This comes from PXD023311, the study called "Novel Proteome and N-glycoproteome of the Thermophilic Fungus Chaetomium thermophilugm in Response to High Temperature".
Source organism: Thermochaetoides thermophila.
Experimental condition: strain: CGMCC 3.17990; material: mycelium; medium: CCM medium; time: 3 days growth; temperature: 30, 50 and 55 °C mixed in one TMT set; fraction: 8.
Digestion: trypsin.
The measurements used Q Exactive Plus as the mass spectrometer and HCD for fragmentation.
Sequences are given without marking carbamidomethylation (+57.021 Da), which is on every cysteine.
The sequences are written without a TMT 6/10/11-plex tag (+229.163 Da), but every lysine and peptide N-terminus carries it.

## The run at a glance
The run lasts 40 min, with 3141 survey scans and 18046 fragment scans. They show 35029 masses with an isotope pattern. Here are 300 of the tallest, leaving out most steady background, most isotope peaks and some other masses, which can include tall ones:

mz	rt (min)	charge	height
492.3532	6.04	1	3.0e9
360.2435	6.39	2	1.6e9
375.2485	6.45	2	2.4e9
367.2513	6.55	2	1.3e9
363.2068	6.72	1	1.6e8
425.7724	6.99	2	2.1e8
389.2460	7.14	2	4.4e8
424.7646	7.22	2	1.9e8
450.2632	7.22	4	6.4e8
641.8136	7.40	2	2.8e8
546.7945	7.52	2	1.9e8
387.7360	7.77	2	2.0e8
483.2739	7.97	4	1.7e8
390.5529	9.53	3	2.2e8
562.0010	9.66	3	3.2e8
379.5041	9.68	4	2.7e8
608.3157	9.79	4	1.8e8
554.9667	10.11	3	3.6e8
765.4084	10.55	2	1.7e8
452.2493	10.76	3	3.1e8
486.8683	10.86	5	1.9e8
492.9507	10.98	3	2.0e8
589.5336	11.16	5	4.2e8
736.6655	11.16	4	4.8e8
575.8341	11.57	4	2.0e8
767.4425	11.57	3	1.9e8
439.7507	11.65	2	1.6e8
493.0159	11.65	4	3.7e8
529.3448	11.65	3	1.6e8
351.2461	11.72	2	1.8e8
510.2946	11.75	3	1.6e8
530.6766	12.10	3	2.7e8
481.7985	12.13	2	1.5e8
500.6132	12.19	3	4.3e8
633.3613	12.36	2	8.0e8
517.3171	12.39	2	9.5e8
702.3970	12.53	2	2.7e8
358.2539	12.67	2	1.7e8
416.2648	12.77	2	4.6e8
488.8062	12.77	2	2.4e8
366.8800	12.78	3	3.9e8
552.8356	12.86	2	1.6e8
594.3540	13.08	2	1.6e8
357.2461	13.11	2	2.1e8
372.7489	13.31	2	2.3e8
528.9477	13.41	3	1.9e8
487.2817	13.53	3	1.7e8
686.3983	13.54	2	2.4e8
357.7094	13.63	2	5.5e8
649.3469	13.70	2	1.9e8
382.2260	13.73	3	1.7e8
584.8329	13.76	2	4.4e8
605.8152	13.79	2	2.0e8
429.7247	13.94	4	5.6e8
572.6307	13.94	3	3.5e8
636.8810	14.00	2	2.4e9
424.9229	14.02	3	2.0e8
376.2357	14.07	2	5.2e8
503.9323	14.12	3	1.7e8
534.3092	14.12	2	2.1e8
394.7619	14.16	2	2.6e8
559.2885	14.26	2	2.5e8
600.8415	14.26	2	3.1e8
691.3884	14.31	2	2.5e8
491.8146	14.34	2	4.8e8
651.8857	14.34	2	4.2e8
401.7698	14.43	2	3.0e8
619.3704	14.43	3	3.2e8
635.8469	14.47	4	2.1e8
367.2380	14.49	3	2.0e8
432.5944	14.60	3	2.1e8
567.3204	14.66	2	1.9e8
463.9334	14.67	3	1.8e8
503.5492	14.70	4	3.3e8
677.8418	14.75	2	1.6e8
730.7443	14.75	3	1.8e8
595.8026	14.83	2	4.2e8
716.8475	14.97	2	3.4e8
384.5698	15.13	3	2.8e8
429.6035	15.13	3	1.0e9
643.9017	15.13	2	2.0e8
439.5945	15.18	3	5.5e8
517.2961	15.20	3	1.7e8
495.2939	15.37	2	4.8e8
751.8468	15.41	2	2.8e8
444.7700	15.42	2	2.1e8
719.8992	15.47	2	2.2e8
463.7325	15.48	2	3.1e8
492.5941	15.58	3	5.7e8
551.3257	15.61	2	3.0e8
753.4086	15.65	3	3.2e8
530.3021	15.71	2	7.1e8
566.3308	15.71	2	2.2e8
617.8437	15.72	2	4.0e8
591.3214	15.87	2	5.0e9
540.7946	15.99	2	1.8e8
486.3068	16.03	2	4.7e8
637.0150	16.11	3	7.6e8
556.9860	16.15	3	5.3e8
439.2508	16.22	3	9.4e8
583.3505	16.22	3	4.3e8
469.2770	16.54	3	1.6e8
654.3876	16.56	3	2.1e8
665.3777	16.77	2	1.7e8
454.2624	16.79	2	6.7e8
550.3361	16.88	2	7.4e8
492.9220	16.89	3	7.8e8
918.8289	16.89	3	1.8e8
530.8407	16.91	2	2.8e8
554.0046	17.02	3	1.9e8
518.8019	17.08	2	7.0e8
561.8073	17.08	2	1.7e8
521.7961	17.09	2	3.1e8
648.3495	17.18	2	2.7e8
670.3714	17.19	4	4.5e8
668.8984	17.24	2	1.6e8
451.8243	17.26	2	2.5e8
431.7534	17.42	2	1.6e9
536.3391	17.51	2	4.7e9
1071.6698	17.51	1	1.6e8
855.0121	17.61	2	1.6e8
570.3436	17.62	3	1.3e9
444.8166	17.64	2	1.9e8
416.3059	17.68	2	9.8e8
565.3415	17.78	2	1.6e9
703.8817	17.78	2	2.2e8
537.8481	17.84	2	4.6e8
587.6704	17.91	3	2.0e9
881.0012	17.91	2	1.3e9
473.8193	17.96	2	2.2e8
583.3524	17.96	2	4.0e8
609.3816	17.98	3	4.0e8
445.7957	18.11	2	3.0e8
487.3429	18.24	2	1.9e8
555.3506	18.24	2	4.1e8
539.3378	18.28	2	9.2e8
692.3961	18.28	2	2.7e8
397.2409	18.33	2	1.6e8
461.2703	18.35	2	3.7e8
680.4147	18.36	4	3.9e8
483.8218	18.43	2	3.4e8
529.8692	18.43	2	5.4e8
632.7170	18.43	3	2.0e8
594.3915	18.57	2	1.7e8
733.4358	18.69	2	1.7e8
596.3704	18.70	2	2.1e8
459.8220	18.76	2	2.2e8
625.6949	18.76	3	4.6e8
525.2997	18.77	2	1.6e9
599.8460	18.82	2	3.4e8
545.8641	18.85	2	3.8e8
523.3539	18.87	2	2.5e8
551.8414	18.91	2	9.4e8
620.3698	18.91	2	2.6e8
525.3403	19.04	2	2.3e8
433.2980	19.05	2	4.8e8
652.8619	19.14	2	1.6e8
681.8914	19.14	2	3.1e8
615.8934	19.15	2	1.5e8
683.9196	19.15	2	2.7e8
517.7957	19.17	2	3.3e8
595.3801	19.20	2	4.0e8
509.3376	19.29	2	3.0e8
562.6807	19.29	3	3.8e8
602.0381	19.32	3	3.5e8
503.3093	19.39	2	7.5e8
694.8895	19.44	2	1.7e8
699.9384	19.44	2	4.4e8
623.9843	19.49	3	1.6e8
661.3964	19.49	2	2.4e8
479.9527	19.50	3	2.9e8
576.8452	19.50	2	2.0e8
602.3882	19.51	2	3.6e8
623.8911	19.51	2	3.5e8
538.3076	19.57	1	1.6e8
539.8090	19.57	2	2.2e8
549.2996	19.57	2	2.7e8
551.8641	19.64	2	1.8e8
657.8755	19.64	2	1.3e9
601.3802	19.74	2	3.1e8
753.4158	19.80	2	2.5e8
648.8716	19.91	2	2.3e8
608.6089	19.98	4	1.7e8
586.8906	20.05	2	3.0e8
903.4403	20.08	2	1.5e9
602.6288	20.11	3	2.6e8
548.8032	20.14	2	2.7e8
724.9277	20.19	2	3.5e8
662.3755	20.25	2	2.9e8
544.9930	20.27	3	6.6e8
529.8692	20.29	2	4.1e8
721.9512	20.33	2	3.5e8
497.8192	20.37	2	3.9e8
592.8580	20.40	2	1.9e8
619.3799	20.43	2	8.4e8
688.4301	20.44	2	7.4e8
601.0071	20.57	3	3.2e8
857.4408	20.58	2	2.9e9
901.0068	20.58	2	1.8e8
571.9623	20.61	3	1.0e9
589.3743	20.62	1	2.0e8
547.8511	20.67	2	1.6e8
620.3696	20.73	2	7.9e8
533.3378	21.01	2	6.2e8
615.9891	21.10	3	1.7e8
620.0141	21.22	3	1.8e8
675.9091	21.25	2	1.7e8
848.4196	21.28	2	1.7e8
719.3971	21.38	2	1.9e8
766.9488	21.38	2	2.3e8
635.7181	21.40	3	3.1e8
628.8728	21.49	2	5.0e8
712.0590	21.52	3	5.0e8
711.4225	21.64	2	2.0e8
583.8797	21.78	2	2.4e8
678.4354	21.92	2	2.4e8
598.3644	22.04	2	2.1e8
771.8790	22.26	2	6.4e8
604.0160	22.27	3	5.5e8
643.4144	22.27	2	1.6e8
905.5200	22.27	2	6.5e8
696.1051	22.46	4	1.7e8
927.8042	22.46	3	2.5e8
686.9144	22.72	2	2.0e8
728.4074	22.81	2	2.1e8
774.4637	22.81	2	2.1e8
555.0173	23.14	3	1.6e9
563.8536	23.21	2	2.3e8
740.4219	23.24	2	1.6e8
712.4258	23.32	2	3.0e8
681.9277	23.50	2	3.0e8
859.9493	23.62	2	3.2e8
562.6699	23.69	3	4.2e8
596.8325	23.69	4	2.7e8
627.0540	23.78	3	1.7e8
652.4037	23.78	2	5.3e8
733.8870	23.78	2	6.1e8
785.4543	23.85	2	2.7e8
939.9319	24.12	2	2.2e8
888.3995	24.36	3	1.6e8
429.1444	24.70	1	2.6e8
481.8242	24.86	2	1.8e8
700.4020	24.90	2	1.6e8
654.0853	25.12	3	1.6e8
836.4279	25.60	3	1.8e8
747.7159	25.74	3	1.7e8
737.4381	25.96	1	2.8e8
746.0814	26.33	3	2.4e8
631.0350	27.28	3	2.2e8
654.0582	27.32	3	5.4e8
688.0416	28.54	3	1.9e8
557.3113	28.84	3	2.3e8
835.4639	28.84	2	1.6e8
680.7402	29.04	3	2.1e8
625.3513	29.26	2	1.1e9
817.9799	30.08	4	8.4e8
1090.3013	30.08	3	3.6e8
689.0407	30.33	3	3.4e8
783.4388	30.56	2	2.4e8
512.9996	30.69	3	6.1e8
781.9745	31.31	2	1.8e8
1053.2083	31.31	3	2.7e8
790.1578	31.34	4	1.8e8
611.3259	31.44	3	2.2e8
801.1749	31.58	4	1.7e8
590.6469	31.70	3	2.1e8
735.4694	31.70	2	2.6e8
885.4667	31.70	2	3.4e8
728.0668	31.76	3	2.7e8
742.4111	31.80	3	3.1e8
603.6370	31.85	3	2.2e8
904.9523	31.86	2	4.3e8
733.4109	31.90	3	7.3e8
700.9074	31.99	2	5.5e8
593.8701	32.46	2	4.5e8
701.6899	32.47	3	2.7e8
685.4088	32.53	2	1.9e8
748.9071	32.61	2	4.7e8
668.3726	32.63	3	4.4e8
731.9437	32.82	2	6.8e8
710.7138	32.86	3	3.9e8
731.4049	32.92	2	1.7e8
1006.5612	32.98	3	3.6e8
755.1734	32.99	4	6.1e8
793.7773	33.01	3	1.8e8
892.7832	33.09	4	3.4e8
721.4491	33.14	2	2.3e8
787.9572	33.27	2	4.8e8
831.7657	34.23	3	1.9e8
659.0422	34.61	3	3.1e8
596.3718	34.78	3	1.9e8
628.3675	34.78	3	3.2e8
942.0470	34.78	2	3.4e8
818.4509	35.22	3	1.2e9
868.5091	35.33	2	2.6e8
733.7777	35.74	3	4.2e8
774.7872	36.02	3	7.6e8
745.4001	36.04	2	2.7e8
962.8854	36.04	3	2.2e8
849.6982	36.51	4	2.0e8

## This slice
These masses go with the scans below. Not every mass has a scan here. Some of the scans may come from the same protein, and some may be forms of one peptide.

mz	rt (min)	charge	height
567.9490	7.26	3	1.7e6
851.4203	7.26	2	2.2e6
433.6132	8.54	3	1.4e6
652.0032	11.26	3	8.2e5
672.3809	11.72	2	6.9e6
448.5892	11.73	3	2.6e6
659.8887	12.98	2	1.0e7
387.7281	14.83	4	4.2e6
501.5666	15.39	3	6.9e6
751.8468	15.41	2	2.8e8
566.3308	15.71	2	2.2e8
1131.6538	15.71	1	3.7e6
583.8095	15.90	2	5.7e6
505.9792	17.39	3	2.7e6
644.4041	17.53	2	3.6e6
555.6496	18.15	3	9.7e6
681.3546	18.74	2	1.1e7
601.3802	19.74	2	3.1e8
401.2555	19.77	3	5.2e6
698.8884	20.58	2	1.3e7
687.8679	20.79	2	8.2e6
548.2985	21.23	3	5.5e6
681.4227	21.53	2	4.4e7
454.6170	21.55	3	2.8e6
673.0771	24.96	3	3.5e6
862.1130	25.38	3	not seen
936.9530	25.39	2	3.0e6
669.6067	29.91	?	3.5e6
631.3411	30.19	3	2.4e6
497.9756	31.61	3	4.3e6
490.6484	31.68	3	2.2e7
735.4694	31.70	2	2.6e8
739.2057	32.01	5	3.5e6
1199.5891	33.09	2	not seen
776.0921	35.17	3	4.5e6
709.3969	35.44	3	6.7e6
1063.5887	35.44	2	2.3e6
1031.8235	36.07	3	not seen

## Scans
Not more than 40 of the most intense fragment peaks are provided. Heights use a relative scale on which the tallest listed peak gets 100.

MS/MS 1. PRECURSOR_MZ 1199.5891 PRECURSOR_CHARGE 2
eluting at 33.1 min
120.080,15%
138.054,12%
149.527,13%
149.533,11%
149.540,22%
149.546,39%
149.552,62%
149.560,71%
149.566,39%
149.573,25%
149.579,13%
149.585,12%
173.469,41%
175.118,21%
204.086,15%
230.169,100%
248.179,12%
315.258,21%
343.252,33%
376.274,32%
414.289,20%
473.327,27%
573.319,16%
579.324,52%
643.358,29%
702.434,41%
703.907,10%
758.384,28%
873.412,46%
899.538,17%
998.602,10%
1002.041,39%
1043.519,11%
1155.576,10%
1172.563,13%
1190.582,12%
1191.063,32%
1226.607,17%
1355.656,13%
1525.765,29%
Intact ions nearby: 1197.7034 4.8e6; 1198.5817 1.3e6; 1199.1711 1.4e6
Fragment ions: y(1) +R 175.118, y(5) 579.324, y(11) 1155.576, y(12) +A 1226.607, y(13) +E 1355.656, y(15) +GL 1525.765, b(1) +L 343.252, b(2) +A 414.289, b(4) +ND 643.358, b(5) +D 758.384, b(6) +D 873.412, b(8) +GL 1043.519, b(9) +E 1172.563, a(1) 315.258, precursor-H2O²⁺ 1190.582, precursor-NH3²⁺ 1191.063, imm. F 120.080, intact tag 230.169
Suggested sequence: LANDDDGLEASFLGGDSLGFR
Posterior probability: 0.99

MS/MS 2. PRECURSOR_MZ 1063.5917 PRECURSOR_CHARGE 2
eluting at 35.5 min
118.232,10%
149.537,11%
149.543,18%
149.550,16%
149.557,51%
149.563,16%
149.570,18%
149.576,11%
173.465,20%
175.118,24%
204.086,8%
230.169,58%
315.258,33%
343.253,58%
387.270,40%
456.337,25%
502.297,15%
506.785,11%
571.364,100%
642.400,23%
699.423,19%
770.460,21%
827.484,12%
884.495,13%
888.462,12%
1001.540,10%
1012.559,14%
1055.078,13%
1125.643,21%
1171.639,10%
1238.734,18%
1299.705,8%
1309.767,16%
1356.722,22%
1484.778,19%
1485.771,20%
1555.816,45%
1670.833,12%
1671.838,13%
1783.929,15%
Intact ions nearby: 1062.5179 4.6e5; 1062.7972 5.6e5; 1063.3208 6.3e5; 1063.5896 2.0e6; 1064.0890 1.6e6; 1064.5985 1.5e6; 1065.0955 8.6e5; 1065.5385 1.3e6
Fragment ions: y(1) +R 175.118, y(3) +VL 387.270, y(4) +D 502.297, y(7) +AWE 888.462, y(8) +L 1001.540, y(10) +GL 1171.639, y(12) +GA 1299.705, y(13) +G 1356.722, y(15) +GA 1484.778, y(16) +A 1555.816, y(17) +D 1670.833, y(18) +L 1783.929, b(1) +I 343.253, b(2) +L 456.337, b(3) +D 571.364, b(4) +A 642.400, b(5) +G 699.423, b(6) +A 770.460, b(7) +G 827.484, b(8) +G 884.495, b(10) +AG 1012.559, b(11) +L 1125.643, b(12) +L 1238.734, b(13) +A 1309.767, a(1) 315.258, precursor-NH3²⁺ 1055.078, intact tag 230.169, y(15)+i 1485.771, y(17)+i 1671.838
Suggested sequence: ILDAGAGGAGLLAWEDVLR
Posterior probability: 0.99

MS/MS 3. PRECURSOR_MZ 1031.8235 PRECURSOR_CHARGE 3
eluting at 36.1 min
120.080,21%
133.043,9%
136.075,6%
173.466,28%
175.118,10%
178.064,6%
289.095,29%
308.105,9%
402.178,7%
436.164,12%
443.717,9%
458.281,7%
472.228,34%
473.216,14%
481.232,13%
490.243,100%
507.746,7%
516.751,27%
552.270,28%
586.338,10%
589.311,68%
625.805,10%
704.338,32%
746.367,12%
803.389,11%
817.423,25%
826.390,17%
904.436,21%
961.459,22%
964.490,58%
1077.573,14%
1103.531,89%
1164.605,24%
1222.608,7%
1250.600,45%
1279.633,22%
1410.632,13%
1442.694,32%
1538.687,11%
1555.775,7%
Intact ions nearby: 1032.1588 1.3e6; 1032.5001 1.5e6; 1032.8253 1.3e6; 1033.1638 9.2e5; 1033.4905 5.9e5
Fragment ions: y(1) +R 175.118, y(4) +PMS 490.243, y(5) +V 589.311, y(6) +D 704.338, y(7) +L 817.423, y(8) +F 964.490, y(9) +I 1077.573, y(10) +S 1164.605, y(11) +D 1279.633, y(12) +Y 1442.694, y(13) +I 1555.775, b(2) +VE 458.281, b(3) +Q 586.338, b(4) +C 746.367, b(5) +G 803.389, b(6) +T 904.436, b(7) +G 961.459, b(9) +AA 1103.531, b(10) +F 1250.600, b(11) +C 1410.632, b(12) +Q 1538.687, y(4)-H2O 472.228, y(4)-NH3 473.216, a(10) 1222.608, internal QC 289.095, internal FC 308.105, internal CQI 402.178, internal FCQ 436.164, imm. F 120.080, imm. C(cam) 133.043, imm. Y 136.075
Suggested sequence: VEQCGTGAAFCQIYDSIFLDVPMSR
Posterior probability: 0.99

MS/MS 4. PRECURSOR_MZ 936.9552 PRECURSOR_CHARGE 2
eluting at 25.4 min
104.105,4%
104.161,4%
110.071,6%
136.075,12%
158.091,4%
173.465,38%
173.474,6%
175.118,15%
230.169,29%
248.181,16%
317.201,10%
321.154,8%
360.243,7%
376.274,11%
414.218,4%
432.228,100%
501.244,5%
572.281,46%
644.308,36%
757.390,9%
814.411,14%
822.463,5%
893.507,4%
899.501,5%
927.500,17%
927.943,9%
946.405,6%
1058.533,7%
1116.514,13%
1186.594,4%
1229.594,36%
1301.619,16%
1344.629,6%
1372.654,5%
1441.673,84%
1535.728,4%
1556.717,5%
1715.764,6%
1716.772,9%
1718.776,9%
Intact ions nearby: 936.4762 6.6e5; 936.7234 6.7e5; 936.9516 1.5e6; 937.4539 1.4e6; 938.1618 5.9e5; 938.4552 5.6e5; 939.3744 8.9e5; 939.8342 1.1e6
Fragment ions: y(1) +R 175.118, y(3) +YY 501.244, y(4) +A 572.281, y(7) +MQD 946.405, y(9) +GI 1116.514, y(10) +L 1229.594, y(11) +D 1344.629, y(12) +P 1441.673, b(1) +S 317.201, b(2) +D 432.228, b(4) +PD 644.308, b(5) +L 757.390, b(6) +G 814.411, b(7) +I 927.500, b(8) +M 1058.533, b(9) +Q 1186.594, b(10) +D 1301.619, b(11) +A 1372.654, b(12) +Y 1535.728, y(1)-NH3 158.091, y(2)-NH3 321.154, b(2)-H2O 414.218, a(7) 899.501, precursor-H2O²⁺ 927.943, imm. Y 136.075, intact tag 230.169
Suggested sequence: SDPDLGIMQDAYYR
Posterior probability: 0.99

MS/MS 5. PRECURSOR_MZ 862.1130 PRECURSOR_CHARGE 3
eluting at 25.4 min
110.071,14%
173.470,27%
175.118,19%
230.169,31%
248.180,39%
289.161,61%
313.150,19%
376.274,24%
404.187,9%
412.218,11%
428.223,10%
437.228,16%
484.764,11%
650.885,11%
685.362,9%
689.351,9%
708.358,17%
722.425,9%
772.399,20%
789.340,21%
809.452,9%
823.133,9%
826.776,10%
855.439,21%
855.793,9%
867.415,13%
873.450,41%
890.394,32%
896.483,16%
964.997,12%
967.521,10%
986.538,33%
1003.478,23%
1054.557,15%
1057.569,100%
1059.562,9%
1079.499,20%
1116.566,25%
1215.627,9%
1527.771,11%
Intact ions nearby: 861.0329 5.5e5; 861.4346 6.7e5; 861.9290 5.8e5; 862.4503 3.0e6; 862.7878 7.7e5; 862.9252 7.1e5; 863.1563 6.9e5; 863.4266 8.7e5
Fragment ions: y(1) +R 175.118, y(2) +N 289.161, y(3) +N[+0.9840] 404.187, y(7) 789.340, y(8) +T 890.394, y(9) +L 1003.478, y(10) +L 1116.566, y(11) +V 1215.627, y(15) 1527.771, b(5) 772.399, b(6) +T 873.450, b(7) +L 986.538, b(8) +A 1057.569, b(6)-H2O 855.439, internal APSG 313.150, internal PSGAV 412.218, intact tag 230.169
Suggested sequence: DIQGETLAPSGAVLLTGQEAN[+0.9840]NR
Posterior probability: 0.95

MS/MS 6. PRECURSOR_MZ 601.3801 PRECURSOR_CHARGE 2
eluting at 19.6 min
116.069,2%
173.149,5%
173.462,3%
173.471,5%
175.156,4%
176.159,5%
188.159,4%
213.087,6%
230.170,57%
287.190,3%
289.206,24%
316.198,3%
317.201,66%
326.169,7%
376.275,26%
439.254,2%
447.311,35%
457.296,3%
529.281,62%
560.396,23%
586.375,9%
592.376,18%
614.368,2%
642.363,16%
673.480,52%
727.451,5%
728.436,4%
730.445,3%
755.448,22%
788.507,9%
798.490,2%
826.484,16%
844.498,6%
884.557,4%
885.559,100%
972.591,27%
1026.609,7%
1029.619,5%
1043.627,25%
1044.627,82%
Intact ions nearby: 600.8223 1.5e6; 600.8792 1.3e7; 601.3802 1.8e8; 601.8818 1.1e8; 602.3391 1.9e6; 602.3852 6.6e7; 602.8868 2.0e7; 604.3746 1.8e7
Fragment ions: y(1) +K 376.275, y(2) +A 447.311, y(3) +L 560.396, y(4) +L 673.480, y(5) +D 788.507, y(6) +P 885.559, b(1) +S 317.201, b(3) +PD 529.281, b(4) +L 642.363, b(5) +L 755.448, b(6) +A 826.484, a(1) 289.206, a(4) 614.368, a(5) 727.451, a(6) 798.490, precursor-H2O²⁺ 592.376, internal PD 213.087, internal PDL 326.169, internal PDLL 439.254, intact tag 230.170
Suggested sequence: SPDLLAK
Posterior probability: 0.99

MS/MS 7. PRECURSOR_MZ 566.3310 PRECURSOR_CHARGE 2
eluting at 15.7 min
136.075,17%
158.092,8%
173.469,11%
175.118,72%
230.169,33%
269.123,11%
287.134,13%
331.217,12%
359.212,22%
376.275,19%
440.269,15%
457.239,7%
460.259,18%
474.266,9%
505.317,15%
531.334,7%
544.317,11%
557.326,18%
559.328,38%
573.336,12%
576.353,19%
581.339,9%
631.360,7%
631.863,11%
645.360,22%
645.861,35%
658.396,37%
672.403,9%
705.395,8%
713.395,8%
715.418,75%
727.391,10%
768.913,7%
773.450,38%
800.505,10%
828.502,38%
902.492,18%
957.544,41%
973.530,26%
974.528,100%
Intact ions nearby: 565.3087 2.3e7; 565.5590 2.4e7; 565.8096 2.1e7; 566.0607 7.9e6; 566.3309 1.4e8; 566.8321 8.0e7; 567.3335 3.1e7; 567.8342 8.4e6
Fragment ions: y(1) +R 175.118, y(4) +GLE 474.266, y(5) +V 573.336, y(6) +V 672.403, y(7) +T 773.450, b(1) +E 359.212, b(2) +T 460.259, b(3) +V 559.328, b(4) +V 658.396, b(5) +G 715.418, b(6) +L 828.502, b(7) +E 957.544, y(1)-NH3 158.092, y(2)-NH3 287.134, y(4)-NH3 457.239, a(1) 331.217, a(3) 531.334, a(6) 800.505, precursor-H2O²⁺ 557.326, intact tag 230.169
Suggested sequence: ETVVGLER
Posterior probability: 0.99

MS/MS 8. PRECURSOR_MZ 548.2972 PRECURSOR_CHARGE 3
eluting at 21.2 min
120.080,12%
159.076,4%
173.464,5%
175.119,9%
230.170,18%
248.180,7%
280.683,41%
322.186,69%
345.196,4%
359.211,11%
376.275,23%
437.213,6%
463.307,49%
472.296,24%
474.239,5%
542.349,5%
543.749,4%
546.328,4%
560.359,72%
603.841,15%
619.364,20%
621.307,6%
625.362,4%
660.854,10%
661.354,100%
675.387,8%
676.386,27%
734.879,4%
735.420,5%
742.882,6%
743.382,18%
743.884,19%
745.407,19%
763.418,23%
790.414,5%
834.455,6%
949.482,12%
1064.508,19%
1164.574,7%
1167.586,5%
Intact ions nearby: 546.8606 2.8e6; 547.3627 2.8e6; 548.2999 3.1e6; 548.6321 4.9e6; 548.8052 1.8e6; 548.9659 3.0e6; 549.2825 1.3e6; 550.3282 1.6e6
Fragment ions: y(1) +R 175.119, y(2) +F 322.186, y(3) +D 437.213, b(1) +N[+0.9840] 345.196, b(2) +E 474.239, b(3) +F 621.307, b(5)²⁺ +IK 546.328, b(6)²⁺ +D 603.841, b(7)²⁺ +D 661.354, imm. F 120.080, intact tag 230.170
Suggested sequence: N[+0.9840]EFIKDDFR
Posterior probability: 0.99

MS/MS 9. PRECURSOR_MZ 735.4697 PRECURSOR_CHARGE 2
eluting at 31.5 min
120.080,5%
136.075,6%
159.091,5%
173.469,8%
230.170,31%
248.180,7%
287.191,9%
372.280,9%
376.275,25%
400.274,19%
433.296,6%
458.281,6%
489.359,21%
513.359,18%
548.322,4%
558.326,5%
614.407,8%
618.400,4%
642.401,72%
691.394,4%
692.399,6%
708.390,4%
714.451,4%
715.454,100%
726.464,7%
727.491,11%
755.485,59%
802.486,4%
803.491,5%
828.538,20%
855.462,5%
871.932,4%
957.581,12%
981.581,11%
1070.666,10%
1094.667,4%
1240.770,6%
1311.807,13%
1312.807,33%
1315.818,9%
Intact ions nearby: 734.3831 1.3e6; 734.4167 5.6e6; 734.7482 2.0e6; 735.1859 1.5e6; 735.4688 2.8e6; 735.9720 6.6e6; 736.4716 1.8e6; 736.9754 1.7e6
Fragment ions: y(1) +K 376.275, y(2) +L 489.359, y(3) +E 618.400, y(4) +P 715.454, y(5) +I 828.538, y(6) +E 957.581, y(7) +L 1070.666, b(1) +G 287.191, b(2) +L 400.274, b(3) +L 513.359, b(4) +E 642.401, b(5) +I 755.485, b(7) +PE 981.581, b(8) +L 1094.667, a(2) 372.280, a(4) 614.407, a(5) 727.491, precursor-H2O²⁺ 726.464, intact tag 230.170
Suggested sequence: GLLEIPELK
Posterior probability: 0.99

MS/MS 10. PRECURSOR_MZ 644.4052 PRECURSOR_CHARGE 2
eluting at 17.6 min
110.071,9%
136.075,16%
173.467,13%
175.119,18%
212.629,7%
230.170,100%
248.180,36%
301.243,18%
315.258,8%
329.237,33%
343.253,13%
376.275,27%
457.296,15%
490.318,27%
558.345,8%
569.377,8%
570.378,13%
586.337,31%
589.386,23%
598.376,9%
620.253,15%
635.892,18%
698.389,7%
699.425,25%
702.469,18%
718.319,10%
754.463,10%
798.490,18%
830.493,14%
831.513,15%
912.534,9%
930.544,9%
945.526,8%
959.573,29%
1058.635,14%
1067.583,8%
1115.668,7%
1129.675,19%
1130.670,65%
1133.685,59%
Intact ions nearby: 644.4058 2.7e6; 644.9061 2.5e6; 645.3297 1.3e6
Fragment ions: y(1) +K 376.275, y(2) +N 490.318, y(3) +V 589.386, y(4) +I 702.469, y(5) +E 831.513, y(6) +Q 959.573, b(1) +V 329.237, b(2) +Q 457.296, b(3) +E 586.337, b(4) +I 699.425, b(5) +V 798.490, b(6) +N 912.534, a(1) 301.243, a(3) 558.345, precursor-NH3²⁺ 635.892, intact tag 230.170
Suggested sequence: VQEIVNK
Posterior probability: 0.99

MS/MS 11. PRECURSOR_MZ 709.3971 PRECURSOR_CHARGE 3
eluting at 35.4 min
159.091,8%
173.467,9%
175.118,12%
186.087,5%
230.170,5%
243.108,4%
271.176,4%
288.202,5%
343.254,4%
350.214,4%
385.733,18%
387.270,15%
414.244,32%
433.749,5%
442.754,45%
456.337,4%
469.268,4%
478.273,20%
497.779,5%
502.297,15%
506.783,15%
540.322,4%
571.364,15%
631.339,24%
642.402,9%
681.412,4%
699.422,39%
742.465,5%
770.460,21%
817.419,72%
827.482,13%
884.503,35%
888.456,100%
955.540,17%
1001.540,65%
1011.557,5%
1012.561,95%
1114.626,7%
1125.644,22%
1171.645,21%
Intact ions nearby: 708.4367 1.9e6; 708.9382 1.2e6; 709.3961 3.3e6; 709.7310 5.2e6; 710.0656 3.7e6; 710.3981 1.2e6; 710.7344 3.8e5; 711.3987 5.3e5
The same neutral mass as scan 2, at another charge and at about the same time. Shared peaks include that scan's b(10), b(11), y(1), y(3), y(4), y(7), y(8) and y(10).
Fragment ions: y(1) +R 175.118, y(2) +L 288.202, y(3) +V 387.270, y(4) +D 502.297, y(5) +E 631.339, y(6) +W 817.419, y(7) +A 888.456, y(8) +L 1001.540, y(9) +L 1114.626, y(10) +G 1171.645, b(1) +I 343.254, b(2) +L 456.337, b(3) +D 571.364, b(4) +A 642.402, b(5) +G 699.422, b(6) +A 770.460, b(7) +G 827.482, b(8) +G 884.503, b(9) +A 955.540, b(10) +G 1012.561, b(11) +L 1125.644, y(2)-NH3 271.176, b(5)-H2O 681.412, a(6) 742.465, internal GAG 186.087, internal GAGG 243.108, imm. W 159.091, intact tag 230.170
Suggested sequence: ILDAGAGGAGLLAWEDVLR
Posterior probability: 0.99

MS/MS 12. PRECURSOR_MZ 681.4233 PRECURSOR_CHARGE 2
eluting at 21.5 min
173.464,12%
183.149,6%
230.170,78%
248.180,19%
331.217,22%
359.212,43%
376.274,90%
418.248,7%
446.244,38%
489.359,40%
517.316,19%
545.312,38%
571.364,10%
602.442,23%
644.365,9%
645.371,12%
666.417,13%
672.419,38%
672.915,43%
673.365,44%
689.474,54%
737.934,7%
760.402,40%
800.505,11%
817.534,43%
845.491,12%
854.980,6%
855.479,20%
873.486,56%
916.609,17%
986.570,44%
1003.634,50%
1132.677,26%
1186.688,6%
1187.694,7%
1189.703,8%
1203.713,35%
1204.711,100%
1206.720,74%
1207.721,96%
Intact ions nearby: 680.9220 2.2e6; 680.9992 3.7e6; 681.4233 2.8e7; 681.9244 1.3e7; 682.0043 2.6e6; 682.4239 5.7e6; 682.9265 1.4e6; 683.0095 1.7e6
Fragment ions: y(1) +K 376.274, y(2) +I 489.359, y(3) +L 602.442, y(4) +S 689.474, y(5) +Q 817.534, y(6) +V 916.609, y(7) +S 1003.634, b(1) +E 359.212, b(2) +S 446.244, b(3) +V 545.312, b(4) +Q 673.365, b(5) +S 760.402, b(6) +L 873.486, b(7) +I 986.570, y(5)-NH3 800.505, b(6)-H2O 855.479, a(1) 331.217, a(2) 418.248, a(3) 517.316, a(4) 645.371, a(6) 845.491, precursor-H2O²⁺ 672.419, precursor-NH3²⁺ 672.915, intact tag 230.170
Suggested sequence: ESVQSLIK
Posterior probability: 0.99

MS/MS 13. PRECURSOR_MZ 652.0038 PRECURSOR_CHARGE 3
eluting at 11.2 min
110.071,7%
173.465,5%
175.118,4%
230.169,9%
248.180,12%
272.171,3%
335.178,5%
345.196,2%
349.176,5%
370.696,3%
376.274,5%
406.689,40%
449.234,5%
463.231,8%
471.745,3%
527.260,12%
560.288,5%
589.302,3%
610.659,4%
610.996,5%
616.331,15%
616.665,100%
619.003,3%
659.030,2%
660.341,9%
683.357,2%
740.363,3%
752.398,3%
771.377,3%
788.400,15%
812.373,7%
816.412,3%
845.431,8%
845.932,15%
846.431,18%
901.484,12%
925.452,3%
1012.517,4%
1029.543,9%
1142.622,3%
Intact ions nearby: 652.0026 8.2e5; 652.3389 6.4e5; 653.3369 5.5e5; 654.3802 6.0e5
Fragment ions: y(1) +R 175.118, y(5) 589.302, y(6) +A 660.341, y(7) +Q 788.400, y(8) +I 901.484, y(9) +Q 1029.543, y(10) +I 1142.622, b(3) +ENS 560.288, b(4)²⁺ +H 349.176, b(5) +D 812.373, b(5)²⁺ 406.689, b(6) +I 925.452, b(6)²⁺ 463.231, b(7)²⁺ +Q 527.260, b(10)²⁺ +IQA 683.357, b(11)²⁺ +N 740.363, y(7)-NH3 771.377, y(9)-NH3 1012.517, imm. H 110.071, intact tag 230.169
Suggested sequence: ENSHDIQIQANNVSR
Posterior probability: 0.99

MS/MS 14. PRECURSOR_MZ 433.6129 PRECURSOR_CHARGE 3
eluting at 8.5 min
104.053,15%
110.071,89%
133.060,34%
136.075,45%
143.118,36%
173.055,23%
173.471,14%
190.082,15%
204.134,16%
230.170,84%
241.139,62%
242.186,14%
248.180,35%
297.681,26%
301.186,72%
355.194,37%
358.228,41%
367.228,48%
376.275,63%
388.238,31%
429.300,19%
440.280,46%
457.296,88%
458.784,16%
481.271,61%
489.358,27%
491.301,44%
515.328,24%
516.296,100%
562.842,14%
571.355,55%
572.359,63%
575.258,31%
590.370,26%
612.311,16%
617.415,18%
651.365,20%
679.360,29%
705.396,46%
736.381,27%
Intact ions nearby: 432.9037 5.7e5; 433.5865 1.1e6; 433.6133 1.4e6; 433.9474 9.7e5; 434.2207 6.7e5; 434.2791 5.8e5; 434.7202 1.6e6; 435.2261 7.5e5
Fragment ions: y(1) +K 376.275, y(2) +I 489.358, b(1) +H 367.228, imm. H 110.071, intact tag 230.170
Suggested sequence: HLRSSIK
Posterior probability: 0.50

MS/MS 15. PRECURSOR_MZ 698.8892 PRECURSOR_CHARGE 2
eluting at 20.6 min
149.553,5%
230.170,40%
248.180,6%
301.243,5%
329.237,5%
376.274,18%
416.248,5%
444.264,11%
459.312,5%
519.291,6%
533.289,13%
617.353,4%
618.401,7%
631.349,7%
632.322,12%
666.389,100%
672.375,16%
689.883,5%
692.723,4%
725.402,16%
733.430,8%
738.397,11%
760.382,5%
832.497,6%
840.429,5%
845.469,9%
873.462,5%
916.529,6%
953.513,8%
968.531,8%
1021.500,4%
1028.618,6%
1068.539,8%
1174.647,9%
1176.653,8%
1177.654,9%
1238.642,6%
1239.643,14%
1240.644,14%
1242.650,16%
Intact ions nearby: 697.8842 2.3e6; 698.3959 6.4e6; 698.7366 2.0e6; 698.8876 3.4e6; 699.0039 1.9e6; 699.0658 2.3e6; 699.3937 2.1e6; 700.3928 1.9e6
Fragment ions: y(1) +K 376.274, y(4) +GYE 725.402, y(5) +D 840.429, y(6) +L 953.513, y(7) +D 1068.539, b(1) +V 329.237, b(2) +D 444.264, b(4) +LD 672.375, b(7) +GYE 1021.500, a(1) 301.243, precursor-H2O²⁺ 689.883, intact tag 230.170
Suggested sequence: VDLDGYEK
Posterior probability: 0.99

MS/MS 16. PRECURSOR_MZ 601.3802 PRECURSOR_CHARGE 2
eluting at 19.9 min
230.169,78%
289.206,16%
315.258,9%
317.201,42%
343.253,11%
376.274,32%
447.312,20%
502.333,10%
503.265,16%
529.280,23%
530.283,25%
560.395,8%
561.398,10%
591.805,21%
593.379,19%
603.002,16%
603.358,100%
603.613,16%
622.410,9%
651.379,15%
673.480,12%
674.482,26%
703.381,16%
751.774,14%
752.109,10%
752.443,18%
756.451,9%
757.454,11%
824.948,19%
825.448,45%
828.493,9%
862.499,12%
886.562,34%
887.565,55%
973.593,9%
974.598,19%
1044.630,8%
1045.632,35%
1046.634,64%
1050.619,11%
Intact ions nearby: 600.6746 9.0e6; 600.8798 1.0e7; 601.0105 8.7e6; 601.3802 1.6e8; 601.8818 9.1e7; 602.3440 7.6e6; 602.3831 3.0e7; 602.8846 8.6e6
The same precursor as scan 6 and at about the same time. Recurring here: that scan's b(1), b(3), y(1), y(2), y(3) and y(4).
Fragment ions: y(1) +K 376.274, y(2) +A 447.312, y(3) +L 560.395, y(4) +L 673.480, b(1) +S 317.201, b(3) +PD 529.280, a(1) 289.206, intact tag 230.169
Suggested sequence: SPDLLAK
Posterior probability: 0.98

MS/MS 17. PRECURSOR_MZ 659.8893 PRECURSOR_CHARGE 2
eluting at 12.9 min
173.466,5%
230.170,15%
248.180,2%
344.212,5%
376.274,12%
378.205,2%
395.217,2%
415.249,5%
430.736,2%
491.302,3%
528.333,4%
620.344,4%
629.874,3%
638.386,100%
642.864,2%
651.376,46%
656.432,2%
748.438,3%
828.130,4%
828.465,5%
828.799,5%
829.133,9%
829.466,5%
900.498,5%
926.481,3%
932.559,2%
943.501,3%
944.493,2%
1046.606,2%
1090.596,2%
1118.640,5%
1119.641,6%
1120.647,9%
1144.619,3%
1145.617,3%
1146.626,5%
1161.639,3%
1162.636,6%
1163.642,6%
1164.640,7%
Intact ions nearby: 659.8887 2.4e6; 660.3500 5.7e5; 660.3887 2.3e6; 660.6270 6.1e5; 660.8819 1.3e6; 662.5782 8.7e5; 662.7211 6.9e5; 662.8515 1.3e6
Fragment ions: y(1) +K 376.274, b(1) +N 344.212, b(2) +A 415.249, b(3) +L 528.333, b(7) 943.501, b(7)-NH3 926.481, precursor-NH3²⁺ 651.376, intact tag 230.170
Suggested sequence: NALAENTK
Posterior probability: 0.35

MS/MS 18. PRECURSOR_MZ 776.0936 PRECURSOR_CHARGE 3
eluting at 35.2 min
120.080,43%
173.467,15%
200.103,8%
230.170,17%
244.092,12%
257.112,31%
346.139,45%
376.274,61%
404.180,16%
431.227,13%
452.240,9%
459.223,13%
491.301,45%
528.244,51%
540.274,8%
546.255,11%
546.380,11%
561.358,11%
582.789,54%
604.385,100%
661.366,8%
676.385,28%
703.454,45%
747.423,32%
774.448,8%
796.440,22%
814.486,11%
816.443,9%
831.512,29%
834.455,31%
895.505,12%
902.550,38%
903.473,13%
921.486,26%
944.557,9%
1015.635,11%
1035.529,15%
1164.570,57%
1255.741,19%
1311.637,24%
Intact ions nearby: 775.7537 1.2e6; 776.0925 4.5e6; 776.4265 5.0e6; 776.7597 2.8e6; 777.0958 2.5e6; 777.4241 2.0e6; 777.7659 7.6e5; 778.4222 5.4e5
Fragment ions: y(1) +K 376.274, y(2) +D 491.301, y(3) +L 604.385, y(4) +V 703.454, y(5) +Q 831.512, y(6) +A 902.550, y(7) +L 1015.635, b(3) +FLA 561.358, b(4) +D 676.385, b(5) +A 747.423, b(6) +S 834.455, b(7) +S 921.486, b(8) +N 1035.529, b(9) +E 1164.570, b(10) +F 1311.637, y(5)-NH3 814.486, b(6)-H2O 816.443, b(7)-H2O 903.473, internal AQ 200.103, internal NE 244.092, imm. F 120.080, intact tag 230.170
Suggested sequence: FLADASSNEFLAQVLDK
Posterior probability: 0.99

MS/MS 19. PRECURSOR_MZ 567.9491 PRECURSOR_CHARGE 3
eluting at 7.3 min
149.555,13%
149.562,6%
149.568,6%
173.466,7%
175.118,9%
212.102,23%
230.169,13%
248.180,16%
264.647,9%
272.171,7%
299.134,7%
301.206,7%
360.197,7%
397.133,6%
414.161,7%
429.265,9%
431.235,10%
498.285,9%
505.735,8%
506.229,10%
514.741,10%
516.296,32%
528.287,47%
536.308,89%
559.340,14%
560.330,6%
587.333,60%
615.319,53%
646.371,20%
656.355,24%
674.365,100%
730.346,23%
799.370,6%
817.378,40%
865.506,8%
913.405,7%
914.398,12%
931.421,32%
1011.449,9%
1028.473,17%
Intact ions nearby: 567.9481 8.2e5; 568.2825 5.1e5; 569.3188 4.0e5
Fragment ions: y(1) +R 175.118, y(3) +GQ 360.197, y(4) +A 431.235, y(5) +P 528.287, y(5)²⁺ 264.647, y(6) +S 615.319, y(7) +D 730.346, y(8) +S 817.378, y(9) +N 931.421, y(10) +P 1028.473, y(10)²⁺ 514.741, b(1) +A 301.206, b(3) +AG 429.265, b(4) +S 516.296, b(5) +A 587.333, b(6) +S 674.365, y(8)-H2O 799.370, y(9)-H2O 913.405, y(9)-NH3 914.398, y(10)-NH3 1011.449, y(10)-H2O²⁺ 505.735, y(10)-NH3²⁺ 506.229, b(4)-H2O 498.285, b(6)-H2O 656.355, a(5) 559.340, a(6) 646.371, internal PN 212.102, internal SPN 299.134, internal PNSD 414.161, intact tag 230.169
Suggested sequence: AAGSASPNSDSPAGQR
Posterior probability: 0.99

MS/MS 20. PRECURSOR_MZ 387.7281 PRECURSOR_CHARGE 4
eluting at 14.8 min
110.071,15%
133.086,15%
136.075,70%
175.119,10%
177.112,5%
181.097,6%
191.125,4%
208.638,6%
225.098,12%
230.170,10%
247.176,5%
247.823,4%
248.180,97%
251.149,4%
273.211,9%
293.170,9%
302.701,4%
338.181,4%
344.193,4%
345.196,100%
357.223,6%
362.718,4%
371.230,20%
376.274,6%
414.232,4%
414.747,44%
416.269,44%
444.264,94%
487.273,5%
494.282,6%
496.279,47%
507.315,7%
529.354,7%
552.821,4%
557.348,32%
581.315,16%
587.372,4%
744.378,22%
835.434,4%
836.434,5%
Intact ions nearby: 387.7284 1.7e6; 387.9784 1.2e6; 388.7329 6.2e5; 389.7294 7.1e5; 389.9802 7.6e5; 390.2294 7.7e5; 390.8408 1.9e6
Fragment ions: no assignments
Suggested sequence: unassigned

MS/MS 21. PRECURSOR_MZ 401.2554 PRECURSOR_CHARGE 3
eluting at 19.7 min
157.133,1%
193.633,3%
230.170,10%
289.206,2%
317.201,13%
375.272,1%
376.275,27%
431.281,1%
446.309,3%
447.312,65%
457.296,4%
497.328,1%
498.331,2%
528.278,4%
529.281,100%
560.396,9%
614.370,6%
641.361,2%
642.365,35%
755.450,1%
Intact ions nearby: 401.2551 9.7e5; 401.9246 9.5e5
Same neutral mass as scan 6, in a different charge state and at about the same time. Shared peaks include that scan's b(1), b(3), b(4), b(5), y(1), y(2) and y(3).
Fragment ions: y(1) +K 376.275, y(2) +A 447.312, y(3) +L 560.396, b(1) +S 317.201, b(3) +PD 529.281, b(4) +L 642.365, b(5) +L 755.450, a(1) 289.206, a(4) 614.370, intact tag 230.170
Suggested sequence: SPDLLAK
Posterior probability: 0.99

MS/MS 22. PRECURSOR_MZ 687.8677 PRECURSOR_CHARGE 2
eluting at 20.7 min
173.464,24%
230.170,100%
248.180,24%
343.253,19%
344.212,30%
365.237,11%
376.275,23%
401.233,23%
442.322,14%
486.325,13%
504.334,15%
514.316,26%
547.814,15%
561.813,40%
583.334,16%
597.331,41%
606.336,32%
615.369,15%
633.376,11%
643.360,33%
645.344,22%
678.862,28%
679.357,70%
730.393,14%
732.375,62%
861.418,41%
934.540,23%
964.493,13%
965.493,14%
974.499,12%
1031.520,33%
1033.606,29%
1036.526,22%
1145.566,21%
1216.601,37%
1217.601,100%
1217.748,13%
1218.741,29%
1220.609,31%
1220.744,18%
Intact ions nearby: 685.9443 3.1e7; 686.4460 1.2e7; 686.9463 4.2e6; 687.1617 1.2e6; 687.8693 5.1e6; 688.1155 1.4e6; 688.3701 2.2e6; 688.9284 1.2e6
Fragment ions: no assignments
Suggested sequence: no reliable match

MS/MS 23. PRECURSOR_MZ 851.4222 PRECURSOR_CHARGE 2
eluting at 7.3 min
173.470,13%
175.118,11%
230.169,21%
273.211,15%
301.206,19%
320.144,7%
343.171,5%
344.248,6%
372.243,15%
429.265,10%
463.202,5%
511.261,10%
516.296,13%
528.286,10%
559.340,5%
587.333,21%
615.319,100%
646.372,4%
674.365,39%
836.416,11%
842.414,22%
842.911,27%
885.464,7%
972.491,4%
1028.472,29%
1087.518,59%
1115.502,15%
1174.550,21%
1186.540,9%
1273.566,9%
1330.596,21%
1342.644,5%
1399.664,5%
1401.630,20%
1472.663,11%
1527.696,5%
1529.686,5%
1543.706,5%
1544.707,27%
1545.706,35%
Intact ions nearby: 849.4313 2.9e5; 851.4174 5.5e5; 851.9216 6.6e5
Same neutral mass as scan 19, in a different charge state and at about the same time. Recurring here: scan 19's b(3), b(4), b(5), b(6), y(1), y(5), y(6) and y(10).
Fragment ions: y(1) +R 175.118, y(5) 528.286, y(6) +S 615.319, y(10) 1028.472, y(11) +S 1115.502, y(12) +A 1186.540, y(13) +S 1273.566, y(14) +G 1330.596, y(15) +A 1401.630, b(1) +A 301.206, b(2) +A 372.243, b(3) +G 429.265, b(4) +S 516.296, b(5) +A 587.333, b(6) +S 674.365, b(8) +PN 885.464, b(9) +S 972.491, b(10) +D 1087.518, b(11) +S 1174.550, b(13) +PA 1342.644, b(14) +G 1399.664, y(3)-NH3 343.171, y(5)-NH3 511.261, a(1) 273.211, a(2) 344.248, a(5) 559.340, a(6) 646.372, precursor-H2O²⁺ 842.414, precursor-NH3²⁺ 842.911, intact tag 230.169
Suggested sequence: AAGSASPNSDSPAGQR
Posterior probability: 0.99

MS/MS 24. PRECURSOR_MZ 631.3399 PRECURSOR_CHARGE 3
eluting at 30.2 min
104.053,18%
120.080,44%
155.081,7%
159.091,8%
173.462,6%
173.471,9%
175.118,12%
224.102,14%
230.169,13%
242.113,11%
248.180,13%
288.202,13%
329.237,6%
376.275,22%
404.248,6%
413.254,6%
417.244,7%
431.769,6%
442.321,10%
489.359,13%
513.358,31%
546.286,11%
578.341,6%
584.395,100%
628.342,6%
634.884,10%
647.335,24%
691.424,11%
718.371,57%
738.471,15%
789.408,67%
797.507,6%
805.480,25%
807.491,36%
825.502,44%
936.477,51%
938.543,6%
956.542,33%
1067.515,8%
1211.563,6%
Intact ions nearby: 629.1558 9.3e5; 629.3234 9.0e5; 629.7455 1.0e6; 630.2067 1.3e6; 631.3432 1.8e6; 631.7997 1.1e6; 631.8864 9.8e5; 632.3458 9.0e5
Fragment ions: y(1) +R 175.118, y(2) +I 288.202, y(3) +E 417.244, y(4) +E 546.286, y(5) +T 647.335, y(6) +A 718.371, y(7) +A 789.408, y(8) +F 936.477, y(9) +M 1067.515, y(11) +GS 1211.563, b(1) +V 329.237, b(2) +L 442.321, b(3) +A 513.358, b(4) +A 584.395, b(6) +PG 738.471, b(7) +S 825.502, b(8) +M 956.542, b(7)-H2O 807.491, a(7) 797.507, internal PG 155.081, internal PGS-H2O 224.102, internal PGS 242.113, imm. M 104.053, imm. F 120.080, intact tag 230.169
Suggested sequence: VLAAPGSMFAATEEIR
Posterior probability: 0.99

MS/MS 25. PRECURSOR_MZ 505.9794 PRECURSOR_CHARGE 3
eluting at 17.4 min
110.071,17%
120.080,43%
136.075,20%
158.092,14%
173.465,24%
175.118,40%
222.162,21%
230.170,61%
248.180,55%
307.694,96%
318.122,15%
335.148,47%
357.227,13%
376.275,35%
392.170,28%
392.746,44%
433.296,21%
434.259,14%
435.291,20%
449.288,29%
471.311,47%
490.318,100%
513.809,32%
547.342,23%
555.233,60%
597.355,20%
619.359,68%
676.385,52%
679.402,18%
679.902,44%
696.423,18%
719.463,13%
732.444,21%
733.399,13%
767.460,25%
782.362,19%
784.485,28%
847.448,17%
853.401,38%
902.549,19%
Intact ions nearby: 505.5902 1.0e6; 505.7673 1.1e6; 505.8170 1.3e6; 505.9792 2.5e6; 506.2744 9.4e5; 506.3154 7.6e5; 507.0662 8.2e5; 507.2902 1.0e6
Fragment ions: y(1) +K 376.275, y(2) +G 433.296, y(3) +G 490.318, y(4) +Q[+0.9840] 619.359, y(5) +L 732.444, y(7) +VA 902.549, b(3)²⁺ +RLD 307.694, b(4)²⁺ +V 357.227, b(5) +A 784.485, b(5)²⁺ 392.746, b(6)²⁺ +L 449.288, b(7)²⁺ +Q[+0.9840] 513.809, b(3)-NH3 597.355, b(4)-NH3 696.423, b(5)-NH3 767.460, intact tag 230.170
Suggested sequence: RLDVALQ[+0.9840]GGK
Posterior probability: 0.99

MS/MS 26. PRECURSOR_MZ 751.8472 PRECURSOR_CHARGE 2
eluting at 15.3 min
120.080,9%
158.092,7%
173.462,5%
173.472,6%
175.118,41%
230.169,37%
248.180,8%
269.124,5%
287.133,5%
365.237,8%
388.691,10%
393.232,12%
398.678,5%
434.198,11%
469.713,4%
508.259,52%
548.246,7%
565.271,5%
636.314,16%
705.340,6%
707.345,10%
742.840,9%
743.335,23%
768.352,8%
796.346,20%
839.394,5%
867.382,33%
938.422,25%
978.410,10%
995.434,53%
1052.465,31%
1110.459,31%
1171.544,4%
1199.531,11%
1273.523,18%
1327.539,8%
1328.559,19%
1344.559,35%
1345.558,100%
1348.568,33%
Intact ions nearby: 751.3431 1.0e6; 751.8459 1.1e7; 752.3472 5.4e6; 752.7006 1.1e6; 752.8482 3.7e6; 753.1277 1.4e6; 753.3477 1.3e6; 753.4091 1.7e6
Fragment ions: y(1) +R 175.118, y(4) +NFE 565.271, y(6) +AA 707.345, y(8) +QC 995.434, y(9) +D 1110.459, b(1) +Y 393.232, b(2) +D 508.259, b(3) +Q 636.314, b(4) +C 796.346, b(5) +A 867.382, b(6) +A 938.422, b(7) +N 1052.465, b(8) +F 1199.531, y(1)-NH3 158.092, y(2)-NH3 287.133, y(4)-NH3 548.246, y(8)-NH3 978.410, a(1) 365.237, a(4) 768.352, a(5) 839.394, a(8) 1171.544, precursor-H2O²⁺ 742.840, precursor-NH3²⁺ 743.335, imm. F 120.080, intact tag 230.169
Suggested sequence: YDQCAANFER
Posterior probability: 0.99

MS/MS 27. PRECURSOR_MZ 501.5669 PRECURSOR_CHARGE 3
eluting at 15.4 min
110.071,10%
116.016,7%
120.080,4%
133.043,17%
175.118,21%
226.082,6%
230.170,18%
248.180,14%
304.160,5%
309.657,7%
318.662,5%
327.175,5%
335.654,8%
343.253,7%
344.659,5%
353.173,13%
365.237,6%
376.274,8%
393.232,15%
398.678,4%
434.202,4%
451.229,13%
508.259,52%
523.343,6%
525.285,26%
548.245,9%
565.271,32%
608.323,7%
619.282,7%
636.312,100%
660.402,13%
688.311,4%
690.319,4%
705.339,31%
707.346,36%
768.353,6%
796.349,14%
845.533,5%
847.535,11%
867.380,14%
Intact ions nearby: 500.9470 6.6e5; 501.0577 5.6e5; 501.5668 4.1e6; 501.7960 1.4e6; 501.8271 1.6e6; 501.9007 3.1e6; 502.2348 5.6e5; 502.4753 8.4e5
Same neutral mass as scan 26, at another charge and at about the same time. The peaks in common include scan 26's b(1), b(2), b(3), b(4), b(5), y(1), y(4) and y(6).
Fragment ions: y(1) +R 175.118, y(2) +E 304.160, y(3) +F 451.229, y(4) +N 565.271, y(5)²⁺ +A 318.662, y(6) +A 707.346, b(1) +Y 393.232, b(2) +D 508.259, b(3) +Q 636.312, b(4) +C 796.349, b(5) +A 867.380, y(3)-NH3 434.202, y(4)-NH3 548.245, y(6)-NH3 690.319, a(1) 365.237, a(3) 608.323, a(4) 768.353, imm. F 120.080, imm. C(cam) 133.043, intact tag 230.170
Suggested sequence: YDQCAANFER
Posterior probability: 0.99

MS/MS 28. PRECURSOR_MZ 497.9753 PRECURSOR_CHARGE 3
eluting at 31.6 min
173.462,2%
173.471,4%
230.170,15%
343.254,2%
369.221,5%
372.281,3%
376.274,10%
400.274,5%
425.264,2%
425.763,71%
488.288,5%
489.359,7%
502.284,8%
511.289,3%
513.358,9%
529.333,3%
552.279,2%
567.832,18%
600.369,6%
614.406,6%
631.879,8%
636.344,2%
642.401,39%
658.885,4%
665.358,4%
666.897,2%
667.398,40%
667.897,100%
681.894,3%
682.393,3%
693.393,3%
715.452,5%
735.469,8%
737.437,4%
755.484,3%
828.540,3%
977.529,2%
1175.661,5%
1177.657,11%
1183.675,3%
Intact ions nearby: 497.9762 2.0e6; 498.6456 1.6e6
Relative to scan 9, the neutral mass is about 21.98 Da heavier. The peaks in common include scan 9's b(2), b(3), b(4), b(5), y(1) and y(2). Moved by the same mass: that scan's y(4) to 737.437.
Fragment ions: y(1) +K 376.274, y(2) +L 489.359, y(4) +PE[+21.9819] 737.437, y(4)²⁺ 369.221, y(5)²⁺ +I 425.763, b(2) +GL 400.274, b(3) +L 513.358, b(4) +E 642.401, b(5) +I 755.484, a(2) 372.281, a(4) 614.406, intact tag 230.170
Suggested sequence: GLLEIPELK with a sodium ion in place of a proton (+21.982 Da) (unlocalised)
Posterior probability: 0.90

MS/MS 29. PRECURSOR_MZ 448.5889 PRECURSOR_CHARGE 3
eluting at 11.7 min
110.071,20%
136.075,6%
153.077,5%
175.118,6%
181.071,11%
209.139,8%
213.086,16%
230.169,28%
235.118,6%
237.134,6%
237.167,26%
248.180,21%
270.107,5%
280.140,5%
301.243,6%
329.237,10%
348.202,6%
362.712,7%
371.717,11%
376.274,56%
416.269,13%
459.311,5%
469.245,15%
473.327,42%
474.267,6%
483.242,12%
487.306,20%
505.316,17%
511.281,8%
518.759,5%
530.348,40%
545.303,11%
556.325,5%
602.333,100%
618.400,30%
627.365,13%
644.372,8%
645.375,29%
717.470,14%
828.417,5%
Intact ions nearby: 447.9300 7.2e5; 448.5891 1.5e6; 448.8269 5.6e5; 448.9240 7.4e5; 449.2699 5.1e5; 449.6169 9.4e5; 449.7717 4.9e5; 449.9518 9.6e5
Fragment ions: y(1) +K 376.274, y(2) +P 473.327, y(2)²⁺ 237.167, y(3) +G 530.348, y(4) +N[+0.9840] 645.375, y(5)²⁺ +P 371.717, b(1) +V 329.237, b(2) +S 416.269, b(3) +A 487.306, b(4) +D 602.333, y(4)-H2O 627.365, a(1) 301.243, a(3) 459.311, internal DP 213.086, internal PN[+0.9840]G 270.107, intact tag 230.169
Suggested sequence: VSADPN[+0.9840]GPK
Posterior probability: 0.99

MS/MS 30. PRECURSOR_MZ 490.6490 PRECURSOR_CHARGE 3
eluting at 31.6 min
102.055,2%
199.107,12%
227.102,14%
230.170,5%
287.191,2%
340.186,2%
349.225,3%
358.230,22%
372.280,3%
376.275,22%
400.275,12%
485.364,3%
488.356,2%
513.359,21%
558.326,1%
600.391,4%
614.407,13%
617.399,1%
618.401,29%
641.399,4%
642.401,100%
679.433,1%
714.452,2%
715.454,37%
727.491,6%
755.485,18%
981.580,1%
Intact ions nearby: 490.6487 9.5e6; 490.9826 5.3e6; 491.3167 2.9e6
Same neutral mass as scan 9, at another charge and at about the same time. Recurring here: that scan's b(2), b(3), b(4), b(5), b(7), y(1), y(3) and y(4).
Fragment ions: y(1) +K 376.275, y(3) +EL 618.401, y(4) +P 715.454, y(4)²⁺ 358.230, b(1) +G 287.191, b(2) +L 400.275, b(3) +L 513.359, b(4) +E 642.401, b(5) +I 755.485, b(7) +PE 981.580, y(3)-H2O 600.391, y(4)-H2O²⁺ 349.225, a(2) 372.280, a(3) 485.364, a(4) 614.407, a(5) 727.491, internal PE-CO 199.107, internal PE 227.102, internal EIP 340.186, imm. E 102.055, intact tag 230.170
Suggested sequence: GLLEIPELK
Posterior probability: 0.99

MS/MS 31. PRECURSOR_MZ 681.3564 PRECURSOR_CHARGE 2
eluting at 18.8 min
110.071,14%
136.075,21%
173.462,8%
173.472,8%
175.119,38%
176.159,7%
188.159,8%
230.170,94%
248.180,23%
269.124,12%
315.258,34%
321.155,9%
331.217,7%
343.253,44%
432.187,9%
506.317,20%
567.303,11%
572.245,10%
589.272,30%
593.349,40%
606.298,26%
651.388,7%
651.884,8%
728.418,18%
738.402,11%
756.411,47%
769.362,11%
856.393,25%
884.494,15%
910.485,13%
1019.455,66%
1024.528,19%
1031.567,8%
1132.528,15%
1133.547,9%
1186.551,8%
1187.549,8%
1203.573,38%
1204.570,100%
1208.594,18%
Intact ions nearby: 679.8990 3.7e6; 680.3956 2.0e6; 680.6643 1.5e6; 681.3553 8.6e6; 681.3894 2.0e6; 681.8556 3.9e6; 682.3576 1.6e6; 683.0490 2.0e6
Fragment ions: y(1) +R 175.119, y(5) 606.298, y(6) +Y 769.362, y(7) +S 856.393, y(8) +Y 1019.455, b(1) +I 343.253, b(2) +Y 506.317, b(3) +S 593.349, b(4) +Y 756.411, b(6) +PG 910.485, b(7) +N 1024.528, y(2)-NH3 321.155, y(5)-NH3 589.272, b(4)-H2O 738.402, a(1) 315.258, a(4) 728.418, internal PGN 269.124, internal YPGN 432.187, imm. Y 136.075, intact tag 230.170
Suggested sequence: IYSYPGNYR
Posterior probability: 0.99

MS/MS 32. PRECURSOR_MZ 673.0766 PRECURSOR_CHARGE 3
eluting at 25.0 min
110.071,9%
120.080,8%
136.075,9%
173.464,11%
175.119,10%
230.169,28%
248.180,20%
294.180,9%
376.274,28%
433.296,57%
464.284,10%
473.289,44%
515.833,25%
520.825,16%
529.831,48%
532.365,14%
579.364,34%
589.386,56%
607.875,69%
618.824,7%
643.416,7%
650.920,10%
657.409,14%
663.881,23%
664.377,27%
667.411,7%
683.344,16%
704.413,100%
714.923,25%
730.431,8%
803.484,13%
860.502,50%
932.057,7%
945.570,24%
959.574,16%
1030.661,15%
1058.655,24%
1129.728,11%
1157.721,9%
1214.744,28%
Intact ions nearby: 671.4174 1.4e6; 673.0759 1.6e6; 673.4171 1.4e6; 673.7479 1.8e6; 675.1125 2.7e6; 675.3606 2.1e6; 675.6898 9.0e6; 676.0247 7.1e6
Fragment ions: y(1) +K 376.274, y(2) +G 433.296, y(3) +V 532.365, y(4) +G 589.386, y(5) +N[+0.9840] 704.413, y(6) +V 803.484, y(7) +G 860.502, y(8) +V 959.574, b(6) 945.570, b(6)²⁺ 473.289, b(7) +I 1058.655, b(7)²⁺ 529.831, b(8) +V 1157.721, b(8)²⁺ 579.364, b(9) +G 1214.744, b(9)²⁺ 607.875, b(10)²⁺ +V 657.409, b(11)²⁺ +N[+0.9840] 714.923, b(6)-H2O²⁺ 464.284, b(7)-H2O²⁺ 520.825, a(7) 1030.661, a(8) 1129.728, imm. Y 136.075, intact tag 230.169
Suggested sequence: RPYVISIVGVN[+0.9840]GVGK
Posterior probability: 0.99

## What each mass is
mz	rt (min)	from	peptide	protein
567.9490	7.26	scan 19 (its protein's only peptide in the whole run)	AAGSASPNSDSPAGQR	Glutamyl-tRNA(Gln) amidotransferase subunit B, mitochondrial (G0RXV1) (rests on one peptide)
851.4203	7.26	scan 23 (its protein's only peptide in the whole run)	AAGSASPNSDSPAGQR	Glutamyl-tRNA(Gln) amidotransferase subunit B, mitochondrial (G0RXV1) (rests on one peptide)
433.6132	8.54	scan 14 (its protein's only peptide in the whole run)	HLRSSIK (uncertain)	DNA polymerase eta (G0S0Y6), if the peptide is right (rests on one peptide)
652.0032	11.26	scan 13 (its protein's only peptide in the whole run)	ENSHDIQIQANNVSR	Fermentation associated protein (G0S5T5) (rests on one peptide)
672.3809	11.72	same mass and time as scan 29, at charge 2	VSADPN[+0.9840]GPK	Class E vacuolar protein-sorting machinery protein HSE1 (G0SAH4)
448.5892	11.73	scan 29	VSADPN[+0.9840]GPK	Class E vacuolar protein-sorting machinery protein HSE1 (G0SAH4)
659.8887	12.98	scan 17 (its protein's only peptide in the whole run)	NALAENTK (only a guess)	AAA+ ATPase domain-containing protein (G0SHE5), if the peptide is right (rests on one peptide)
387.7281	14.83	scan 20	unlabelled	-
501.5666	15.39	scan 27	YDQCAANFER	Glutathione S-transferase-like protein (G0S391)
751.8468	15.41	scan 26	YDQCAANFER	Glutathione S-transferase-like protein (G0S391)
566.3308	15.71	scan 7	ETVVGLER	Putative microtubule binding protein (G0S410)
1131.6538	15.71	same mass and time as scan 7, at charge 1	ETVVGLER	Putative microtubule binding protein (G0S410)
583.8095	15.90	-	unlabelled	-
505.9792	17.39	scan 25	RLDVALQ[+0.9840]GGK	Glutathione S-transferase-like protein (G0S391)
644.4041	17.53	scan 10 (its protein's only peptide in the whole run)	VQEIVNK	Conserved oligomeric Golgi complex subunit 5 (G0SBE0) (rests on one peptide)
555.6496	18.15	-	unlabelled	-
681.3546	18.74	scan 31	IYSYPGNYR	Glutathione S-transferase-like protein (G0S391)
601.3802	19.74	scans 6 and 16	SPDLLAK	Carboxylic ester hydrolase (G0S3E7)
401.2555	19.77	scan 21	SPDLLAK	Carboxylic ester hydrolase (G0S3E7)
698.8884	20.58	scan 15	VDLDGYEK	Protein CFT1 (G0SCW0)
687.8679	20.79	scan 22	unlabelled	-
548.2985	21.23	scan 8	N[+0.9840]EFIKDDFR	Carboxylic ester hydrolase (G0S3E7)
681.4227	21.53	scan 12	ESVQSLIK	Class E vacuolar protein-sorting machinery protein HSE1 (G0SAH4)
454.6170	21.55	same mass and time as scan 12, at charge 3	ESVQSLIK	Class E vacuolar protein-sorting machinery protein HSE1 (G0SAH4)
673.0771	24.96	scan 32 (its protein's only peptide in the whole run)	RPYVISIVGVN[+0.9840]GVGK	Serine/threonine-protein kinase MEC1 (G0S1R8) (rests on one peptide)
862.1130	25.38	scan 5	DIQGETLAPSGAVLLTGQEAN[+0.9840]NR	Uncharacterized protein (G0RYY7)
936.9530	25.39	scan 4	SDPDLGIMQDAYYR	Class E vacuolar protein-sorting machinery protein HSE1 (G0SAH4)
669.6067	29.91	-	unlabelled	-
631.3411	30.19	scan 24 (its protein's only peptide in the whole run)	VLAAPGSMFAATEEIR	Aromatic amino acid aminotransferase-like protein (G0SE20) (rests on one peptide)
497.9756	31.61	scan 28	GLLEIPELK and a sodium ion in place of a proton (+21.982 Da), position not fixed by the fragments	Glutathione S-transferase-like protein (G0S391)
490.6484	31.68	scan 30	GLLEIPELK	Glutathione S-transferase-like protein (G0S391)
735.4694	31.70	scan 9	GLLEIPELK	Glutathione S-transferase-like protein (G0S391)
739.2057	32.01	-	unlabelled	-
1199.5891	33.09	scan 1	LANDDDGLEASFLGGDSLGFR	Protein CFT1 (G0SCW0)
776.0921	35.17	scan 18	FLADASSNEFLAQVLDK	Carboxylic ester hydrolase (G0S3E7)
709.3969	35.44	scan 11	ILDAGAGGAGLLAWEDVLR	Uncharacterized protein (G0RYY7)
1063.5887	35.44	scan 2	ILDAGAGGAGLLAWEDVLR	Uncharacterized protein (G0RYY7)
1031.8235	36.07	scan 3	VEQCGTGAAFCQIYDSIFLDVPMSR	Putative microtubule binding protein (G0S410)

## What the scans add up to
- Scans 1 and 15: 2 peptides of Protein CFT1 (CTHT_0058560, G0SCW0, Chaetomium thermophilum). These scans cover residues 70-90 and 640-647 of its 1460 residues.
- Scans 2, 5 and 11: 2 peptides of Uncharacterized protein (CTHT_0001040, G0RYY7, Chaetomium thermophilum). These scans cover residues 442-460 and 691-713 of its 931 residues.
- Scans 3 and 7: 2 peptides of Putative microtubule binding protein (CTHT_0022150, G0S410, Chaetomium thermophilum). These scans cover residues 23-47 and 185-192 of its 255 residues.
- Scans 4, 12 and 29: 3 peptides of Class E vacuolar protein-sorting machinery protein HSE1 (CTHT_0042300, G0SAH4, Chaetomium thermophilum). These scans cover residues 37-53 and 124-137 of its 696 residues.
- Scans 6, 8, 16, 18 and 21: 3 peptides of Carboxylic ester hydrolase (CTHT_0020750, G0S3E7, Chaetomium thermophilum). These scans cover residues 94-110, 348-354 and 552-560 of its 576 residues.
- Scans 9, 25, 26, 27, 28, 30 and 31: 4 peptides of Glutathione S-transferase-like protein (CTHT_0020140, G0S391, Chaetomium thermophilum). These scans cover residues 7-15, 133-142, 146-155 and 199-207 of its 222 residues.